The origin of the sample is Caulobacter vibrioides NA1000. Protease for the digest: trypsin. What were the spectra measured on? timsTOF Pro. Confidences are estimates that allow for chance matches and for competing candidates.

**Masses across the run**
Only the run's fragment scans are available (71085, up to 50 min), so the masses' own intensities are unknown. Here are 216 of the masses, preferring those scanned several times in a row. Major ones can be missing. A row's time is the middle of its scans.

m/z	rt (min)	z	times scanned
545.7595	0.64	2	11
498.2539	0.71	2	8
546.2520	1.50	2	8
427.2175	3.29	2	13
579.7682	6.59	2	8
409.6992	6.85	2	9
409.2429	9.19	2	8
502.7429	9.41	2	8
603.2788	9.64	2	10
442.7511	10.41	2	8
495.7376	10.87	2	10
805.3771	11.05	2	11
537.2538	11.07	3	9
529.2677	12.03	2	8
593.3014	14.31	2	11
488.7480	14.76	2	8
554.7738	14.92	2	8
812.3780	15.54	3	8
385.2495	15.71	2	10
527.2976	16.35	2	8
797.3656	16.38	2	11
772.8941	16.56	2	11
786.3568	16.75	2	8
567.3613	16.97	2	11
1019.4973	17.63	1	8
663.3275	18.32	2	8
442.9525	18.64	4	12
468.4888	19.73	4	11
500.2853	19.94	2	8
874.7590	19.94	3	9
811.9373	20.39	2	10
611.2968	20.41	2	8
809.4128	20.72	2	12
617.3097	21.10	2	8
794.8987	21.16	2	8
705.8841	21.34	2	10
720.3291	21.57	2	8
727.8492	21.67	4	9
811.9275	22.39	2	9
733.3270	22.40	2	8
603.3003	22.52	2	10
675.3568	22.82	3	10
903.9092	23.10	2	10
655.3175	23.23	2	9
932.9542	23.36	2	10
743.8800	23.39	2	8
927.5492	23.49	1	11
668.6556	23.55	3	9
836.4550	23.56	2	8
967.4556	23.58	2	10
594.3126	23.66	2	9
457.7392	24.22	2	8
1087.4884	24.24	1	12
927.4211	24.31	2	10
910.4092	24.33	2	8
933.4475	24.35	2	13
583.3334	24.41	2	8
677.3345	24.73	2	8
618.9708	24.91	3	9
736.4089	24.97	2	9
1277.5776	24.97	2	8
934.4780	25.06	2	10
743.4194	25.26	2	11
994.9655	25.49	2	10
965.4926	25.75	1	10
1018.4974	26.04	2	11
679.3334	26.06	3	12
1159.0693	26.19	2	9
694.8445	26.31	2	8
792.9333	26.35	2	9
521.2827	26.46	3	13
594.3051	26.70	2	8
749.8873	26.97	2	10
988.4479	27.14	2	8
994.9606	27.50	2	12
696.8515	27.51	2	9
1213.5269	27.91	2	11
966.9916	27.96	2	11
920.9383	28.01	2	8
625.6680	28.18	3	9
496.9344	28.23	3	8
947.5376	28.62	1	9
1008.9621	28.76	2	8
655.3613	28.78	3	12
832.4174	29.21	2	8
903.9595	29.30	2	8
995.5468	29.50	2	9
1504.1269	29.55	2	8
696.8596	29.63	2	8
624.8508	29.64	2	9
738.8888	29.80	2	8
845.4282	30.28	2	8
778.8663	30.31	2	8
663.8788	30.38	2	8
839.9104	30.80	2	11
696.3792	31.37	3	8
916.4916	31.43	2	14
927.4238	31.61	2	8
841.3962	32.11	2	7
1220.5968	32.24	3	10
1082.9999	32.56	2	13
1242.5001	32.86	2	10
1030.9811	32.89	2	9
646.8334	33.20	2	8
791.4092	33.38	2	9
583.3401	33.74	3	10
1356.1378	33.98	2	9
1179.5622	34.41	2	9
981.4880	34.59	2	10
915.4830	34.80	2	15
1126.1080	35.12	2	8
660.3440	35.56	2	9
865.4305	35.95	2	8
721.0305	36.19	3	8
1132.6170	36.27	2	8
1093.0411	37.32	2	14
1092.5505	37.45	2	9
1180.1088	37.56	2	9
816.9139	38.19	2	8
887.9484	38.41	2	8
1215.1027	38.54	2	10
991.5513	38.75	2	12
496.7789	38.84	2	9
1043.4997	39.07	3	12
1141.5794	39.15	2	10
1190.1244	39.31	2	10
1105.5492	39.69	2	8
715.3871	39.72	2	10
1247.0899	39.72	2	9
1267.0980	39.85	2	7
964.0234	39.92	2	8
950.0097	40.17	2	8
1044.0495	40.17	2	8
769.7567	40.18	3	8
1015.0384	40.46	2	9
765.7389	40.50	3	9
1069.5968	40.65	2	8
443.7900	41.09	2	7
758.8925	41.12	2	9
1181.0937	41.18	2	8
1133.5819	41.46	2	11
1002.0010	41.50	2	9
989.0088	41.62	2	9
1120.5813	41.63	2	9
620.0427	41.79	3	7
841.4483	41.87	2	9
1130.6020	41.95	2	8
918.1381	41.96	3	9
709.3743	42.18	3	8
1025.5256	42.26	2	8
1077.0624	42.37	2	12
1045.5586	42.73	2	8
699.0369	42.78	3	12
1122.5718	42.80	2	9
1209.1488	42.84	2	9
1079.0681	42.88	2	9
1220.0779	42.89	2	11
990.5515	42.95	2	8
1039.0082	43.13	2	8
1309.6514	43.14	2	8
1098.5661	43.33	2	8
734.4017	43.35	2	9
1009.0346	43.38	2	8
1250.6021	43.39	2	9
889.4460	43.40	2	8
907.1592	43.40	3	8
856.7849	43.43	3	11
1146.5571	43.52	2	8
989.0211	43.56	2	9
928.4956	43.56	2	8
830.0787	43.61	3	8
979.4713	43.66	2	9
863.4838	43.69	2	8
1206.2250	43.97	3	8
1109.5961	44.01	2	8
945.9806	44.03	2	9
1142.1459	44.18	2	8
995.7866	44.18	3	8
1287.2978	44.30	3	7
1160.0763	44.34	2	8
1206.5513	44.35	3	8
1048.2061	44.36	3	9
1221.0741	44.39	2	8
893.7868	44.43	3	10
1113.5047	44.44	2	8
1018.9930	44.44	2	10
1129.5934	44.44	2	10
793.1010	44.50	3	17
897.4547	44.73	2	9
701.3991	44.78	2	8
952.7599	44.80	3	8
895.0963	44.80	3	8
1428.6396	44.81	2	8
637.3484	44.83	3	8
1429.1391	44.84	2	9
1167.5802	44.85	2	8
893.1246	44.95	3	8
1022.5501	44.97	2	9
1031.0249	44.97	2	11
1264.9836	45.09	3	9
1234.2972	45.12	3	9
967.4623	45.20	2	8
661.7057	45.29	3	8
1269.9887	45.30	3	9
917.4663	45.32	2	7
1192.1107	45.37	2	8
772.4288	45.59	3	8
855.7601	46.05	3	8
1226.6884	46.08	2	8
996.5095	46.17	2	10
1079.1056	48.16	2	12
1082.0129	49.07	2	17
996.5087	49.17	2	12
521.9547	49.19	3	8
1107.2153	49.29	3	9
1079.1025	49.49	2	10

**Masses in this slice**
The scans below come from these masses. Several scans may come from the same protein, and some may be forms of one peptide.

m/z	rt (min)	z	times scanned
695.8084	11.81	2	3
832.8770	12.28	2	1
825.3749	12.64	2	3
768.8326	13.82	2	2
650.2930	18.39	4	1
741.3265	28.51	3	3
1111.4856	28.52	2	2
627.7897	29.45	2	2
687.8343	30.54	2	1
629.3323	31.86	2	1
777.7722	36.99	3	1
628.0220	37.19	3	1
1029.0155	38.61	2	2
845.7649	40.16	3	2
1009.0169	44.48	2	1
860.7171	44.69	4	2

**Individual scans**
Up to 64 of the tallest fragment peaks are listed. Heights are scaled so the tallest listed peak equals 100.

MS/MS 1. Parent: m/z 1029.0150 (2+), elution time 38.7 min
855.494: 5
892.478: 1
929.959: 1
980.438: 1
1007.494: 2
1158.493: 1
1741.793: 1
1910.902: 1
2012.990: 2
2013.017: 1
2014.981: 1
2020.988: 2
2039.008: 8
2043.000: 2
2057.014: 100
Assignment: PTTVFTSMDGKPTTLADFK
Conf.: tentative, 60%
Ion assignments: 892.478 = y8, 929.959 = y17^2, 980.438 = b9, 1910.902 = b18, 2057.014 = parent

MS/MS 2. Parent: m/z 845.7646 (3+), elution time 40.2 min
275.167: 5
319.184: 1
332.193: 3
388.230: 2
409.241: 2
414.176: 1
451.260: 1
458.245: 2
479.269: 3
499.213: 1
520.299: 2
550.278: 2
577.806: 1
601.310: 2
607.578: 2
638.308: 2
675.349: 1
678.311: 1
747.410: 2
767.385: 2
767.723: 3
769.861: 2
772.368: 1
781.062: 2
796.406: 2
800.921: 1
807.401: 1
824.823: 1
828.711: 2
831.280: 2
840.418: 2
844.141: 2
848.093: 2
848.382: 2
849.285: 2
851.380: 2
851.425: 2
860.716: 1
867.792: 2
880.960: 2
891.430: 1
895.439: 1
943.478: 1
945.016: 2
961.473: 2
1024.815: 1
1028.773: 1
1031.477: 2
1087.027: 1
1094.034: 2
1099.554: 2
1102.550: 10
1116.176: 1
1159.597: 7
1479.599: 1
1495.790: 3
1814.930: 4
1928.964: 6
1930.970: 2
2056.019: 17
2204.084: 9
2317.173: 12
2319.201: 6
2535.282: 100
Assignment: FALFQNIYRPGESQHLDMIAGK
Conf.: fairly confident, 90%
Ion assignments: 275.167 = y3, 747.410 = y7, 1099.554 = y10, 550.278 = y10^2, 851.425 = y15^2, 1814.930 = y16, 1928.964 = y17, 2204.084 = y19, 1102.550 = y19^2, 2317.173 = y20, 332.193 = b3, 479.269 = b4, 1094.034 = y19-17^2, 2535.282 = parent, 499.213 = internal PGESQ

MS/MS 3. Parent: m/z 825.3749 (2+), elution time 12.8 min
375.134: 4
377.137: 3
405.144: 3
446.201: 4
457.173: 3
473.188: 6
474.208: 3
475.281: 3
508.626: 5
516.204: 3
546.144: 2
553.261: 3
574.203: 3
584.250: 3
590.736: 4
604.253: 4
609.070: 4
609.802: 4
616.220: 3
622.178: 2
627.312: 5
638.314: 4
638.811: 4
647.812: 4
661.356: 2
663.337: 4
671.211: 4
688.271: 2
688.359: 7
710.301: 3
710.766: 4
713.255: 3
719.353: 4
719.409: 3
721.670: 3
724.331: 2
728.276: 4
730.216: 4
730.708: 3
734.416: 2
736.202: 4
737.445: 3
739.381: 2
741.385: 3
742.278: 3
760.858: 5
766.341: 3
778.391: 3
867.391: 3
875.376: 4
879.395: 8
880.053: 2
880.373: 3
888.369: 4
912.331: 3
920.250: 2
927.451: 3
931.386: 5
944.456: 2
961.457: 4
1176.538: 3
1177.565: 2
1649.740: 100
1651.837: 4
Assignment: MNEVQSGQN(deam)GEEAKK
Conf.: tentative, 60%
Alternatives: MNEVQSGQ(deam)NGEEAKK (doubtful, 10%)
Same sequence; the site is what is uncertain.
Ion assignments (first sequence): 475.281 = y4, 661.356 = y6, 961.457 = y9, 1176.538 = y11, 638.314 = y12^2, 375.134 = b3, 474.208 = b4, 457.173 = b4-17, 584.250 = b5-18, 1649.740 = parent, 638.811 = y12^2 isotope

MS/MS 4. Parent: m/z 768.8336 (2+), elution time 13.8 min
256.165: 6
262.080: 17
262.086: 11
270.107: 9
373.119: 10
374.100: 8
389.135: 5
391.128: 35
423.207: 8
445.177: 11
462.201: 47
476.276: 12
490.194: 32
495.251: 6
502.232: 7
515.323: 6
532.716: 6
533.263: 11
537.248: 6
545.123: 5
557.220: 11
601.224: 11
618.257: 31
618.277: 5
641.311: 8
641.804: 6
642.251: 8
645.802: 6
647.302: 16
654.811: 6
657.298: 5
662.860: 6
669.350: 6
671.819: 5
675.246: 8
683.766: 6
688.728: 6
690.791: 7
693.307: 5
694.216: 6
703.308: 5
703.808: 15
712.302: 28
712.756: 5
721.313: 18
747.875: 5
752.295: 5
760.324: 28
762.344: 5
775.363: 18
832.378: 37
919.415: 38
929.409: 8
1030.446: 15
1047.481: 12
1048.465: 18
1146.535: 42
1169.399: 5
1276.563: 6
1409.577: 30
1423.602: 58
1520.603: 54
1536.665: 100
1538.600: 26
Assignment: M(ox)NEVQSGQNGEEAK
Conf.: confident, 99%
Ion assignments: 533.263 = y5, 647.302 = y6, 775.363 = y7, 832.378 = y8, 919.415 = y9, 1047.481 = y10, 1146.535 = y11, 262.086 = b2, 391.128 = b3, 490.194 = b4, 618.257 = b5, 1030.446 = y10-17, 373.119 = b3-18, 374.100 = b3-17, 601.224 = b5-17, 462.201 = a4, 760.324 = parent-17^2, 1536.665 = parent

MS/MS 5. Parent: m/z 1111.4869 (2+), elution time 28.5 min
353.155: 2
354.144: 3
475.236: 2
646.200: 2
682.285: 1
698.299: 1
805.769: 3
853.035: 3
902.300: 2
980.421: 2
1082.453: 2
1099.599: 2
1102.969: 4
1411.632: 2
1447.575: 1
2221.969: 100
Assignment: HDTAAEGEETALEETYYHR
Conf.: tentative, 60%
Ion assignments: 475.236 = y3, 1411.632 = y11, 354.144 = b3, 682.285 = b7, 980.421 = y7-17, 1102.969 = parent-17^2, 2221.969 = parent

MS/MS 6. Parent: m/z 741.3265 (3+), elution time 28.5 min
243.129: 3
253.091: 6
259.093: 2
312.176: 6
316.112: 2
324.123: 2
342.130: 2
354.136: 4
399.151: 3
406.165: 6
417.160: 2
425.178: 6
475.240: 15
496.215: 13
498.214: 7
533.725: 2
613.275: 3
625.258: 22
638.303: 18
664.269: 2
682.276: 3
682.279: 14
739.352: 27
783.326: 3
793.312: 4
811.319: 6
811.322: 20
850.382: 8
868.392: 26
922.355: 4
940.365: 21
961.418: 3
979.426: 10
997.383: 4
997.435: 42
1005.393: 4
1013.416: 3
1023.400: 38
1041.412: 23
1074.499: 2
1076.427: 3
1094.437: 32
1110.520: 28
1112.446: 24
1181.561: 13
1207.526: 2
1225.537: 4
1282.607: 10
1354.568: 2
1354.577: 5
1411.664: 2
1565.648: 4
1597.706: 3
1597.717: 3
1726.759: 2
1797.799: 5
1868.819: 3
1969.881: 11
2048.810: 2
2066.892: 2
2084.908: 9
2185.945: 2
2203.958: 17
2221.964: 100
Assignment: HDTAAEGEETALEETYYHR
Conf.: confident, 99%
Ion assignments: 312.176 = y2, 475.240 = y3, 638.303 = y4, 739.352 = y5, 868.392 = y6, 997.435 = y7, 1110.520 = y8, 1181.561 = y9, 1282.607 = y10, 1411.664 = y11, 1597.717 = y13, 1726.759 = y14, 1797.799 = y15, 1868.819 = y16, 1969.881 = y17, 2084.908 = y18, 253.091 = b2, 354.136 = b3, 425.178 = b4, 496.215 = b5, 625.258 = b6, 682.279 = b7, 811.322 = b8, 406.165 = b8^2, 940.365 = b9, 1041.412 = b10, 1112.446 = b11, 1225.537 = b12, 613.275 = b12^2, 1354.577 = b13, 850.382 = y6-18, 979.426 = y7-18, 2066.892 = y18-18, 664.269 = b7-18, 793.312 = b8-18, 922.355 = b9-18, 1023.400 = b10-18, 1094.437 = b11-18, 1207.526 = b12-18, 783.326 = a8, 1013.416 = a10, 2221.964 = parent, 259.093 = internal EE, 316.112 = internal EGE, 417.160 = internal GEET

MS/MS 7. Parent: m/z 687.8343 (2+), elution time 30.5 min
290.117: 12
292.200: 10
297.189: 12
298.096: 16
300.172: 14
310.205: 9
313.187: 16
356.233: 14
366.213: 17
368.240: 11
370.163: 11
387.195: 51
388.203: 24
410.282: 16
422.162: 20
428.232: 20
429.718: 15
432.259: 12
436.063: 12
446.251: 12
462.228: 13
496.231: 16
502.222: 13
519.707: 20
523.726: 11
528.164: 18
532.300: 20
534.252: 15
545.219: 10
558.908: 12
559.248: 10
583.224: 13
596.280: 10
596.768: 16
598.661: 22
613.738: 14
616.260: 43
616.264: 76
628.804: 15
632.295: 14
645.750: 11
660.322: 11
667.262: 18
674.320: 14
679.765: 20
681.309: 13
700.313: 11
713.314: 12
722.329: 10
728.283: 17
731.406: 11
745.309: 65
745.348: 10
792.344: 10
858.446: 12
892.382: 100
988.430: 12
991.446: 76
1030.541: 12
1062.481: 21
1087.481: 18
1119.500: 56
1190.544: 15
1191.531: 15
Assignment: LAAGAVFEGGDPDR
Conf.: confident, 99%
Ion assignments: 387.195 = y3, 502.222 = y4, 559.248 = y5, 616.264 = y6, 745.309 = y7, 892.382 = y8, 991.446 = y9, 496.231 = y9^2, 1062.481 = y10, 1119.500 = y11, 1190.544 = y12, 313.187 = b4, 728.283 = y7-17, 366.213 = b5-18

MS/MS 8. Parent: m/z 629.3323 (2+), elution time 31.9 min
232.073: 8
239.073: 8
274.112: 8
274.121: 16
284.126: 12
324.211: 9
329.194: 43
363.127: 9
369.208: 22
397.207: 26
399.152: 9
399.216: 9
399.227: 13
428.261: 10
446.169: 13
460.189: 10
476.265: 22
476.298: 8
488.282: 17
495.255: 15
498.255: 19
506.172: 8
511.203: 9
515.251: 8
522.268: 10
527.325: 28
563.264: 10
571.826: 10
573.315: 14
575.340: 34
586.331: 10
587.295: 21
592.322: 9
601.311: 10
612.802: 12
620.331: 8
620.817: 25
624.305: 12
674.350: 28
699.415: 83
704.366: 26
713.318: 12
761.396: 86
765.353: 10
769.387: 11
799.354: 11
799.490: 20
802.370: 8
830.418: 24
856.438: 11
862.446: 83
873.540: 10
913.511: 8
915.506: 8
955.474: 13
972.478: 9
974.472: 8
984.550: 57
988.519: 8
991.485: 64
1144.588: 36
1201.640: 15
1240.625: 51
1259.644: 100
Assignment: LC(cam)ADVATVVPGR
Conf.: confident, 99%
Ion assignments: 329.194 = y3, 428.261 = y4, 527.325 = y5, 699.415 = y7, 913.511 = y9, 984.550 = y10, 1144.588 = y11, 274.121 = b2, 460.189 = b4, 830.418 = b8, 713.318 = b7-18, 620.331 = parent-18^2, 620.817 = parent-17^2, 446.169 = internal C(cam)ADV

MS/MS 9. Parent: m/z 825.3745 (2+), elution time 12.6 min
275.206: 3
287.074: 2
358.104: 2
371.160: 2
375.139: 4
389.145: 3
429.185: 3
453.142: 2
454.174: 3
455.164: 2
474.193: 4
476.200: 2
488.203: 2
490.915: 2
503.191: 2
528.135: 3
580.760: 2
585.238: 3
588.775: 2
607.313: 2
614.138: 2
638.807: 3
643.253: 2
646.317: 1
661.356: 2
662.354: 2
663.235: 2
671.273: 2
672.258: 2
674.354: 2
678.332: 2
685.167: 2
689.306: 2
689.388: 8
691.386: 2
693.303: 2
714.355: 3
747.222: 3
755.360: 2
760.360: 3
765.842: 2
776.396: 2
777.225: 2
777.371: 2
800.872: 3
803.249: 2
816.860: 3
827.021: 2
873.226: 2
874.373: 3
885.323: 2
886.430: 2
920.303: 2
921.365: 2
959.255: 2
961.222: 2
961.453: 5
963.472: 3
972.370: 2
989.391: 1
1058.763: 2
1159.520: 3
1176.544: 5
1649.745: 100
Assignment: MNEVQSGQN(deam)GEEAKK
Conf.: leaning, 80%
Ion assignments: 275.206 = y2, 661.356 = y6, 961.453 = y9, 1176.544 = y11, 588.775 = y11^2, 375.139 = b3, 474.193 = b4, 689.306 = b6, 874.373 = b8, 989.391 = b9, 886.430 = y8-18, 1159.520 = y11-17, 358.104 = b3-17, 585.238 = b5-17, 671.273 = b6-18, 672.258 = b6-17, 972.370 = b9-17, 816.860 = parent-17^2, 1649.745 = parent

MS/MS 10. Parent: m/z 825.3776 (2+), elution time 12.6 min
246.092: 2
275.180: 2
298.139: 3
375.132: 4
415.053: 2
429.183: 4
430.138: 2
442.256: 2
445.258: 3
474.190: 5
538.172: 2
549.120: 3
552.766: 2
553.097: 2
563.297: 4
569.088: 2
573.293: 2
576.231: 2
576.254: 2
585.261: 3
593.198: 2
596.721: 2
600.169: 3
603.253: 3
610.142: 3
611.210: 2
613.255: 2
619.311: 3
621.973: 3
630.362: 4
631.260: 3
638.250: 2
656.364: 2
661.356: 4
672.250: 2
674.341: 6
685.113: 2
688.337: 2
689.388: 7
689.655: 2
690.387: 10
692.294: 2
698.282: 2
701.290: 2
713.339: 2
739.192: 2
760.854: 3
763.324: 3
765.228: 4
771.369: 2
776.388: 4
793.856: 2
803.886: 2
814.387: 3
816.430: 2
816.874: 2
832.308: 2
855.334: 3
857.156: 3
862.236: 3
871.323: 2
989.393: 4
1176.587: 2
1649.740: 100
Assignment: MNEVQSGQN(deam)GEEAKK
Conf.: doubtful, 30%
Ion assignments: 661.356 = y6, 776.388 = y7, 246.092 = b2, 375.132 = b3, 989.393 = b9, 816.874 = parent-17^2

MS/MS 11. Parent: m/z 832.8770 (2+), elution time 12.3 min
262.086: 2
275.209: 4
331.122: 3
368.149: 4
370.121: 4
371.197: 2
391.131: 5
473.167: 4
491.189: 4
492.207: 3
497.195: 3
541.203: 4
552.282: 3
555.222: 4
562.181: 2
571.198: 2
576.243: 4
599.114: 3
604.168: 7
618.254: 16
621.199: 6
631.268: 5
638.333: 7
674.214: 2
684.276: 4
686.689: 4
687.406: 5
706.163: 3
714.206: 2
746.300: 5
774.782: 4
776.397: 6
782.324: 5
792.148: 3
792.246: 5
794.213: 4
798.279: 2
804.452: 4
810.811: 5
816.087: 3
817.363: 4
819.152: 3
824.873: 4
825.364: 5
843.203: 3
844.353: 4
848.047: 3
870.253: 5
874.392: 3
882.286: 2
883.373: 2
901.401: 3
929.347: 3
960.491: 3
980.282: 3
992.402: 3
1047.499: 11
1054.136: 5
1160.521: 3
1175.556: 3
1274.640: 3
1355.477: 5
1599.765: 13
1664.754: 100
Compared with scan 4, this peptide measures about 128.09 Da heavier. Recurring here: that scan's b2, b3 and b5. Shifted by that mass: scan 4's y9 to 1047.499 (y10 here), y10 to 1175.556 (y11 here), y11 to 1274.640 (y12 here).
Assignment: M(ox)NEVQSGQNGEEAKK
Conf.: fairly confident, 90%
Ion assignments: 275.209 = y2, 960.491 = y9, 1047.499 = y10, 1175.556 = y11, 1274.640 = y12, 262.086 = b2, 391.131 = b3, 618.254 = b5, 473.167 = b4-17, 1664.754 = parent

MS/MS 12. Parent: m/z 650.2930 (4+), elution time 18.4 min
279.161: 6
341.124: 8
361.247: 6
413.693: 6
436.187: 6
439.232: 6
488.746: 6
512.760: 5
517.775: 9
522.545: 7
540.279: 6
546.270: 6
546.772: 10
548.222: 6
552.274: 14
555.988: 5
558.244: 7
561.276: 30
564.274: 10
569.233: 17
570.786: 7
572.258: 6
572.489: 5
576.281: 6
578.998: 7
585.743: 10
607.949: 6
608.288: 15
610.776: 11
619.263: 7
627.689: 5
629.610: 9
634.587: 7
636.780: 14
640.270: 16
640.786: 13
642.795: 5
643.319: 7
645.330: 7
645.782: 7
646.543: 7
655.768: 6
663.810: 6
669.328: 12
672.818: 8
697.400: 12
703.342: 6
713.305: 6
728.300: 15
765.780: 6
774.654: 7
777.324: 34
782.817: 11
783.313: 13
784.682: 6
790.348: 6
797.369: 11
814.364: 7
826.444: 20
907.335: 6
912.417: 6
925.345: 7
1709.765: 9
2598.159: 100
Assignment: SAASHDAHPHDEHGDAHEAAHGTLK
Conf.: fairly confident, 90%
Ion assignments: 361.247 = y3, 697.400 = y7, 826.444 = y8, 517.775 = y10^2, 607.949 = y17^3, 790.348 = y22^3, 610.776 = y23^4, 569.233 = b6, 640.270 = b7, 777.324 = b8, 782.817 = b15^2, 634.587 = b18^3, 663.810 = y13-17^2, 619.263 = b12-18^2, 645.782 = parent-18^4, 2598.159 = parent, 783.313 = b15^2 isotope

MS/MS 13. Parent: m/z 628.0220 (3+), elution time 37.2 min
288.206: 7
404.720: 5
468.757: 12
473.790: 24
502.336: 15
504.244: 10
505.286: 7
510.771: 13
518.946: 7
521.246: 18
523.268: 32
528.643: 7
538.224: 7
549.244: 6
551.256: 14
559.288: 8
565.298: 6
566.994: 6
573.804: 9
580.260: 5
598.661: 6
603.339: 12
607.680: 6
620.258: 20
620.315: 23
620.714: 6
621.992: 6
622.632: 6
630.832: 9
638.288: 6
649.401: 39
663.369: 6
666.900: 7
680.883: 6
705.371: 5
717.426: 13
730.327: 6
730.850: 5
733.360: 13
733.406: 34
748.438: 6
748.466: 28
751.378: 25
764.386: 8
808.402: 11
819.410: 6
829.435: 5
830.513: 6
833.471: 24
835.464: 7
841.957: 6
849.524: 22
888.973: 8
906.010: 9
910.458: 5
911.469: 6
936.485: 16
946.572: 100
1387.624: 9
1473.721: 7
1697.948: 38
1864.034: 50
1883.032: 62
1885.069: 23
Assignment: ALDNHSIGKPTVFTLIR
Conf.: confident, 99%
Ion assignments: 288.206 = y2, 502.336 = y4, 649.401 = y5, 748.466 = y6, 849.524 = y7, 946.572 = y8, 473.790 = y8^2, 1697.948 = y15, 906.010 = y16^2, 551.256 = b5, 638.288 = b6, 751.378 = b7, 808.402 = b8, 936.485 = b9, 468.757 = b9^2, 733.360 = b7-18, 559.288 = b11-17^2

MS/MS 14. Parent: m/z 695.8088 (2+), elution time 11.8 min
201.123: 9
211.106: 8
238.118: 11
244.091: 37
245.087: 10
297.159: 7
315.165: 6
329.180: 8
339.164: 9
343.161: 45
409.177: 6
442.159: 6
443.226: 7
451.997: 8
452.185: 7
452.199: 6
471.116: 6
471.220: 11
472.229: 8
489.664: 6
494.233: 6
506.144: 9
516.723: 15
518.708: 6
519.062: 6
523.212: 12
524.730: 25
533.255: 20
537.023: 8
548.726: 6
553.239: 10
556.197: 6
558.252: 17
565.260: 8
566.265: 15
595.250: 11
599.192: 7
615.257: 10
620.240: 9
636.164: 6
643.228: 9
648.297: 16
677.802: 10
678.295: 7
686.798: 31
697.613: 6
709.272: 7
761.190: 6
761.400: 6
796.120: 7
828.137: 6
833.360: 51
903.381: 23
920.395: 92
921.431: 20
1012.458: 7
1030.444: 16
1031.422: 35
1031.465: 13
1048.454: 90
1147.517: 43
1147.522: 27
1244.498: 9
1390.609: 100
Assignment: NEVQSGQN(deam)GEEAK
Conf.: fairly confident, 90%
Alternatives: NEVQSGQ(deam)NGEEAK (doubtful, 5%)
Same sequence; the site is what is uncertain.
Ion assignments (first sequence): 533.255 = y5, 833.360 = y8, 920.395 = y9, 1048.454 = y10, 524.730 = y10^2, 1147.522 = y11, 244.091 = b2, 343.161 = b3, 471.220 = b4, 558.252 = b5, 1244.498 = b12, 201.123 = y2-17, 329.180 = y3-18, 452.185 = y9-17^2, 1030.444 = y10-18, 1031.422 = y10-17, 565.260 = y11-18^2, 315.165 = a3, 443.226 = a4, 686.798 = parent-18^2, 1390.609 = parent

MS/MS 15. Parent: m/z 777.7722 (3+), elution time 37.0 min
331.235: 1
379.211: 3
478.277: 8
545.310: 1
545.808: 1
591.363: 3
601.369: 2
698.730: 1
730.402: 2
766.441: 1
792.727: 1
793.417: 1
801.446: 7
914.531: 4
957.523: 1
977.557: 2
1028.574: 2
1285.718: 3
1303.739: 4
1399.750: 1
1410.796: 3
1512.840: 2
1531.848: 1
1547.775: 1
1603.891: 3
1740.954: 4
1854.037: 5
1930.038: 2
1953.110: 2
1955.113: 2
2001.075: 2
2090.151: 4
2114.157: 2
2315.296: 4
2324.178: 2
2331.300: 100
Assignment: AGLHVISDKPATLNLAEAQALAK
Conf.: confident, 99%
Ion assignments: 331.235 = y3, 601.369 = y6, 730.402 = y7, 801.446 = y8, 914.531 = y9, 1028.574 = y10, 1410.796 = y14, 1740.954 = y17, 1854.037 = y18, 1953.110 = y19, 2090.151 = y20, 379.211 = b4, 478.277 = b5, 591.363 = b6, 793.417 = b8, 545.310 = b11^2, 1303.739 = b13, 1930.038 = b19, 2001.075 = b20, 2114.157 = b21, 1285.718 = b13-18, 1512.840 = b15-18, 2331.300 = parent, 545.808 = b11^2 isotope

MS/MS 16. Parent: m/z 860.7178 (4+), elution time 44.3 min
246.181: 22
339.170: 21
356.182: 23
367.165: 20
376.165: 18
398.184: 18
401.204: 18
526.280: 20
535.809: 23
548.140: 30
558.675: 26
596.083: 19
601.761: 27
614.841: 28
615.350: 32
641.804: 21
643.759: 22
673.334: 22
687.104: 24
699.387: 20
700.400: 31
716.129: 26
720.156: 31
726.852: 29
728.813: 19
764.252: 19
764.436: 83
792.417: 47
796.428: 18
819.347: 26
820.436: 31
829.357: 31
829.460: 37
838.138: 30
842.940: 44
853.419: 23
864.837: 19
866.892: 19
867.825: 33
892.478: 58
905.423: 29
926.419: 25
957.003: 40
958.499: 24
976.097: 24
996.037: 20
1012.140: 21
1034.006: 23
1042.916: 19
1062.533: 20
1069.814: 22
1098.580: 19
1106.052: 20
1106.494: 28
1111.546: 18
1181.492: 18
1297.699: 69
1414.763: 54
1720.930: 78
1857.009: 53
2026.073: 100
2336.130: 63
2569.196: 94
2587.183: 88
Assignment: LLVRPHAPDATGSVLEVTPASAGWTHVGFQVVK
Conf.: fairly confident, 90%
Ion assignments: 246.181 = y2, 792.417 = y15^2, 842.940 = y16^2, 892.478 = y17^2, 957.003 = y18^2, 2026.073 = y19, 535.809 = b10^2, 614.841 = b12^2, 1414.763 = b14, 764.436 = b15^2, 1857.009 = b18, 1098.580 = b32^3, 1297.699 = b13-18, 699.387 = b14-17^2, 820.436 = b16-17^2

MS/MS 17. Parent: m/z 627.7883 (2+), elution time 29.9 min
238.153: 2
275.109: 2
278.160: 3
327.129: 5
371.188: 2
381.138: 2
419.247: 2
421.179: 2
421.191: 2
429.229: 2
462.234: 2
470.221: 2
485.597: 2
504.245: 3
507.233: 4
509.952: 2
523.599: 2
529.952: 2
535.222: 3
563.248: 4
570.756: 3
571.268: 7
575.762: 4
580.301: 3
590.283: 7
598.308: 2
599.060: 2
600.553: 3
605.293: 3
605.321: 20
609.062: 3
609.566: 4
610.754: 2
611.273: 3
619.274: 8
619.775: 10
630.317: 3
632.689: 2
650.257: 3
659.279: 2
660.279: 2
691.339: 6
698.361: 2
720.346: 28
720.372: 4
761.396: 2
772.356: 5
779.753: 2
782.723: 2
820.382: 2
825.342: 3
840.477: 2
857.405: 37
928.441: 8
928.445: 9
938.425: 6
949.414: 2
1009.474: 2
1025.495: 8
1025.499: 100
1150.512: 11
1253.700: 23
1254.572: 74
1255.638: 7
Assignment: NDPAHDWIMR
Conf.: confident, 99%
Ion assignments: 419.247 = y3, 605.321 = y4, 720.346 = y5, 857.405 = y6, 928.445 = y7, 1025.499 = y8, 327.129 = b3, 535.222 = b5, 650.257 = b6, 949.414 = b8, 504.245 = y8-18^2, 381.138 = b4-17, 507.233 = a5, 619.274 = parent-17^2, 1254.572 = parent, 421.179 = internal DPAH, 619.775 = parent-17^2 isotope

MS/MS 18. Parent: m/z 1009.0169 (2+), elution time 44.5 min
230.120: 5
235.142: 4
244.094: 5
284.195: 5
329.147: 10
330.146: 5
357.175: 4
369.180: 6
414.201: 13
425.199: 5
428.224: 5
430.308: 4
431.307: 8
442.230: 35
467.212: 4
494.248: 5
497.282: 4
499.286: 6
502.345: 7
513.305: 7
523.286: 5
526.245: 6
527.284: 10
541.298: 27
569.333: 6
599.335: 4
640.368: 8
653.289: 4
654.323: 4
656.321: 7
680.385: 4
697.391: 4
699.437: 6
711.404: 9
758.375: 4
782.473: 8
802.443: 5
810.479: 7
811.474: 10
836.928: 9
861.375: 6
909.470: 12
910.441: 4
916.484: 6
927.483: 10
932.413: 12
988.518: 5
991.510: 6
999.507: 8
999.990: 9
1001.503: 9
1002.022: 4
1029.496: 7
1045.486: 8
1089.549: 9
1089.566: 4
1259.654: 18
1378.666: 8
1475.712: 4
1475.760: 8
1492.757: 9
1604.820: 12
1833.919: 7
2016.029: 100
Assignment: no peptide assigned
Some peaks fit a peptide that may have been co-isolated: LDVNVDTGLTADDWAAVIK, 2+, precursor 1008.52. Ions: 442.230 = b4, 541.298 = b5, 656.321 = b6, 802.443 = y7, 927.483 = b9

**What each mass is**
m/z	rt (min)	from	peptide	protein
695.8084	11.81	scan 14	NEVQSGQN(deam)GEEAK (site uncertain)	Thiol:disulfide interchange protein tlpA (A0A0H3CAB2)
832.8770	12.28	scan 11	M(ox)NEVQSGQNGEEAKK	Thiol:disulfide interchange protein tlpA (A0A0H3CAB2)
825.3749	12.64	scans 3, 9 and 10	MNEVQSGQN(deam)GEEAKK (uncertain)	Thiol:disulfide interchange protein tlpA (A0A0H3CAB2), if the peptide is right
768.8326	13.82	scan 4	M(ox)NEVQSGQNGEEAK	Thiol:disulfide interchange protein tlpA (A0A0H3CAB2)
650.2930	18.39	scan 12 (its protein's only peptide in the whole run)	SAASHDAHPHDEHGDAHEAAHGTLK	qoxD (rests on one peptide)
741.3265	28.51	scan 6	HDTAAEGEETALEETYYHR	iolB
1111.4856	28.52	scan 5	HDTAAEGEETALEETYYHR (uncertain)	iolB, if the peptide is right
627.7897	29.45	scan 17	NDPAHDWIMR	iolB
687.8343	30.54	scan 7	LAAGAVFEGGDPDR	iolB
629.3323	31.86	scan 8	LC(cam)ADVATVVPGR	NAD-dependent oxidoreductase (A0A0H3C8L5)
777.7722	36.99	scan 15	AGLHVISDKPATLNLAEAQALAK	NAD-dependent oxidoreductase (A0A0H3C8L5)
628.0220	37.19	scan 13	ALDNHSIGKPTVFTLIR	DegQ-family trypsin-like serine prototease (A0A0H3C5F5)
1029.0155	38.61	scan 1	PTTVFTSMDGKPTTLADFK (uncertain)	Thiol:disulfide interchange protein tlpA (A0A0H3CAB2), if the peptide is right
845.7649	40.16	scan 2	FALFQNIYRPGESQHLDMIAGK	HAD family hydrolase (A0A0H3CA24)
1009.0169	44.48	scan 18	not assigned	-
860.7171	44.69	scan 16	LLVRPHAPDATGSVLEVTPASAGWTHVGFQVVK	iolB

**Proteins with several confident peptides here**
- Scans 4, 11 and 14: 3 peptides of Thiol:disulfide interchange protein tlpA (CCNA_02293, A0A0H3CAB2). These scans cover residues 1-15 of its 210 residues. Scans 1, 3, 9 and 10 may belong here too.
- Scans 6, 7, 16 and 17: 4 peptides of Myo-inositol catabolism protein IolB (iolB, A0A0H3C7W4). These scans cover residues 5-51, 175-193 and 258-267 of its 269 residues. Scan 5 may belong here too.
- Scans 8 and 15: 2 peptides of NAD-dependent oxidoreductase (CCNA_01702, A0A0H3C8L5). These scans cover residues 98-120 and 218-229 of its 376 residues.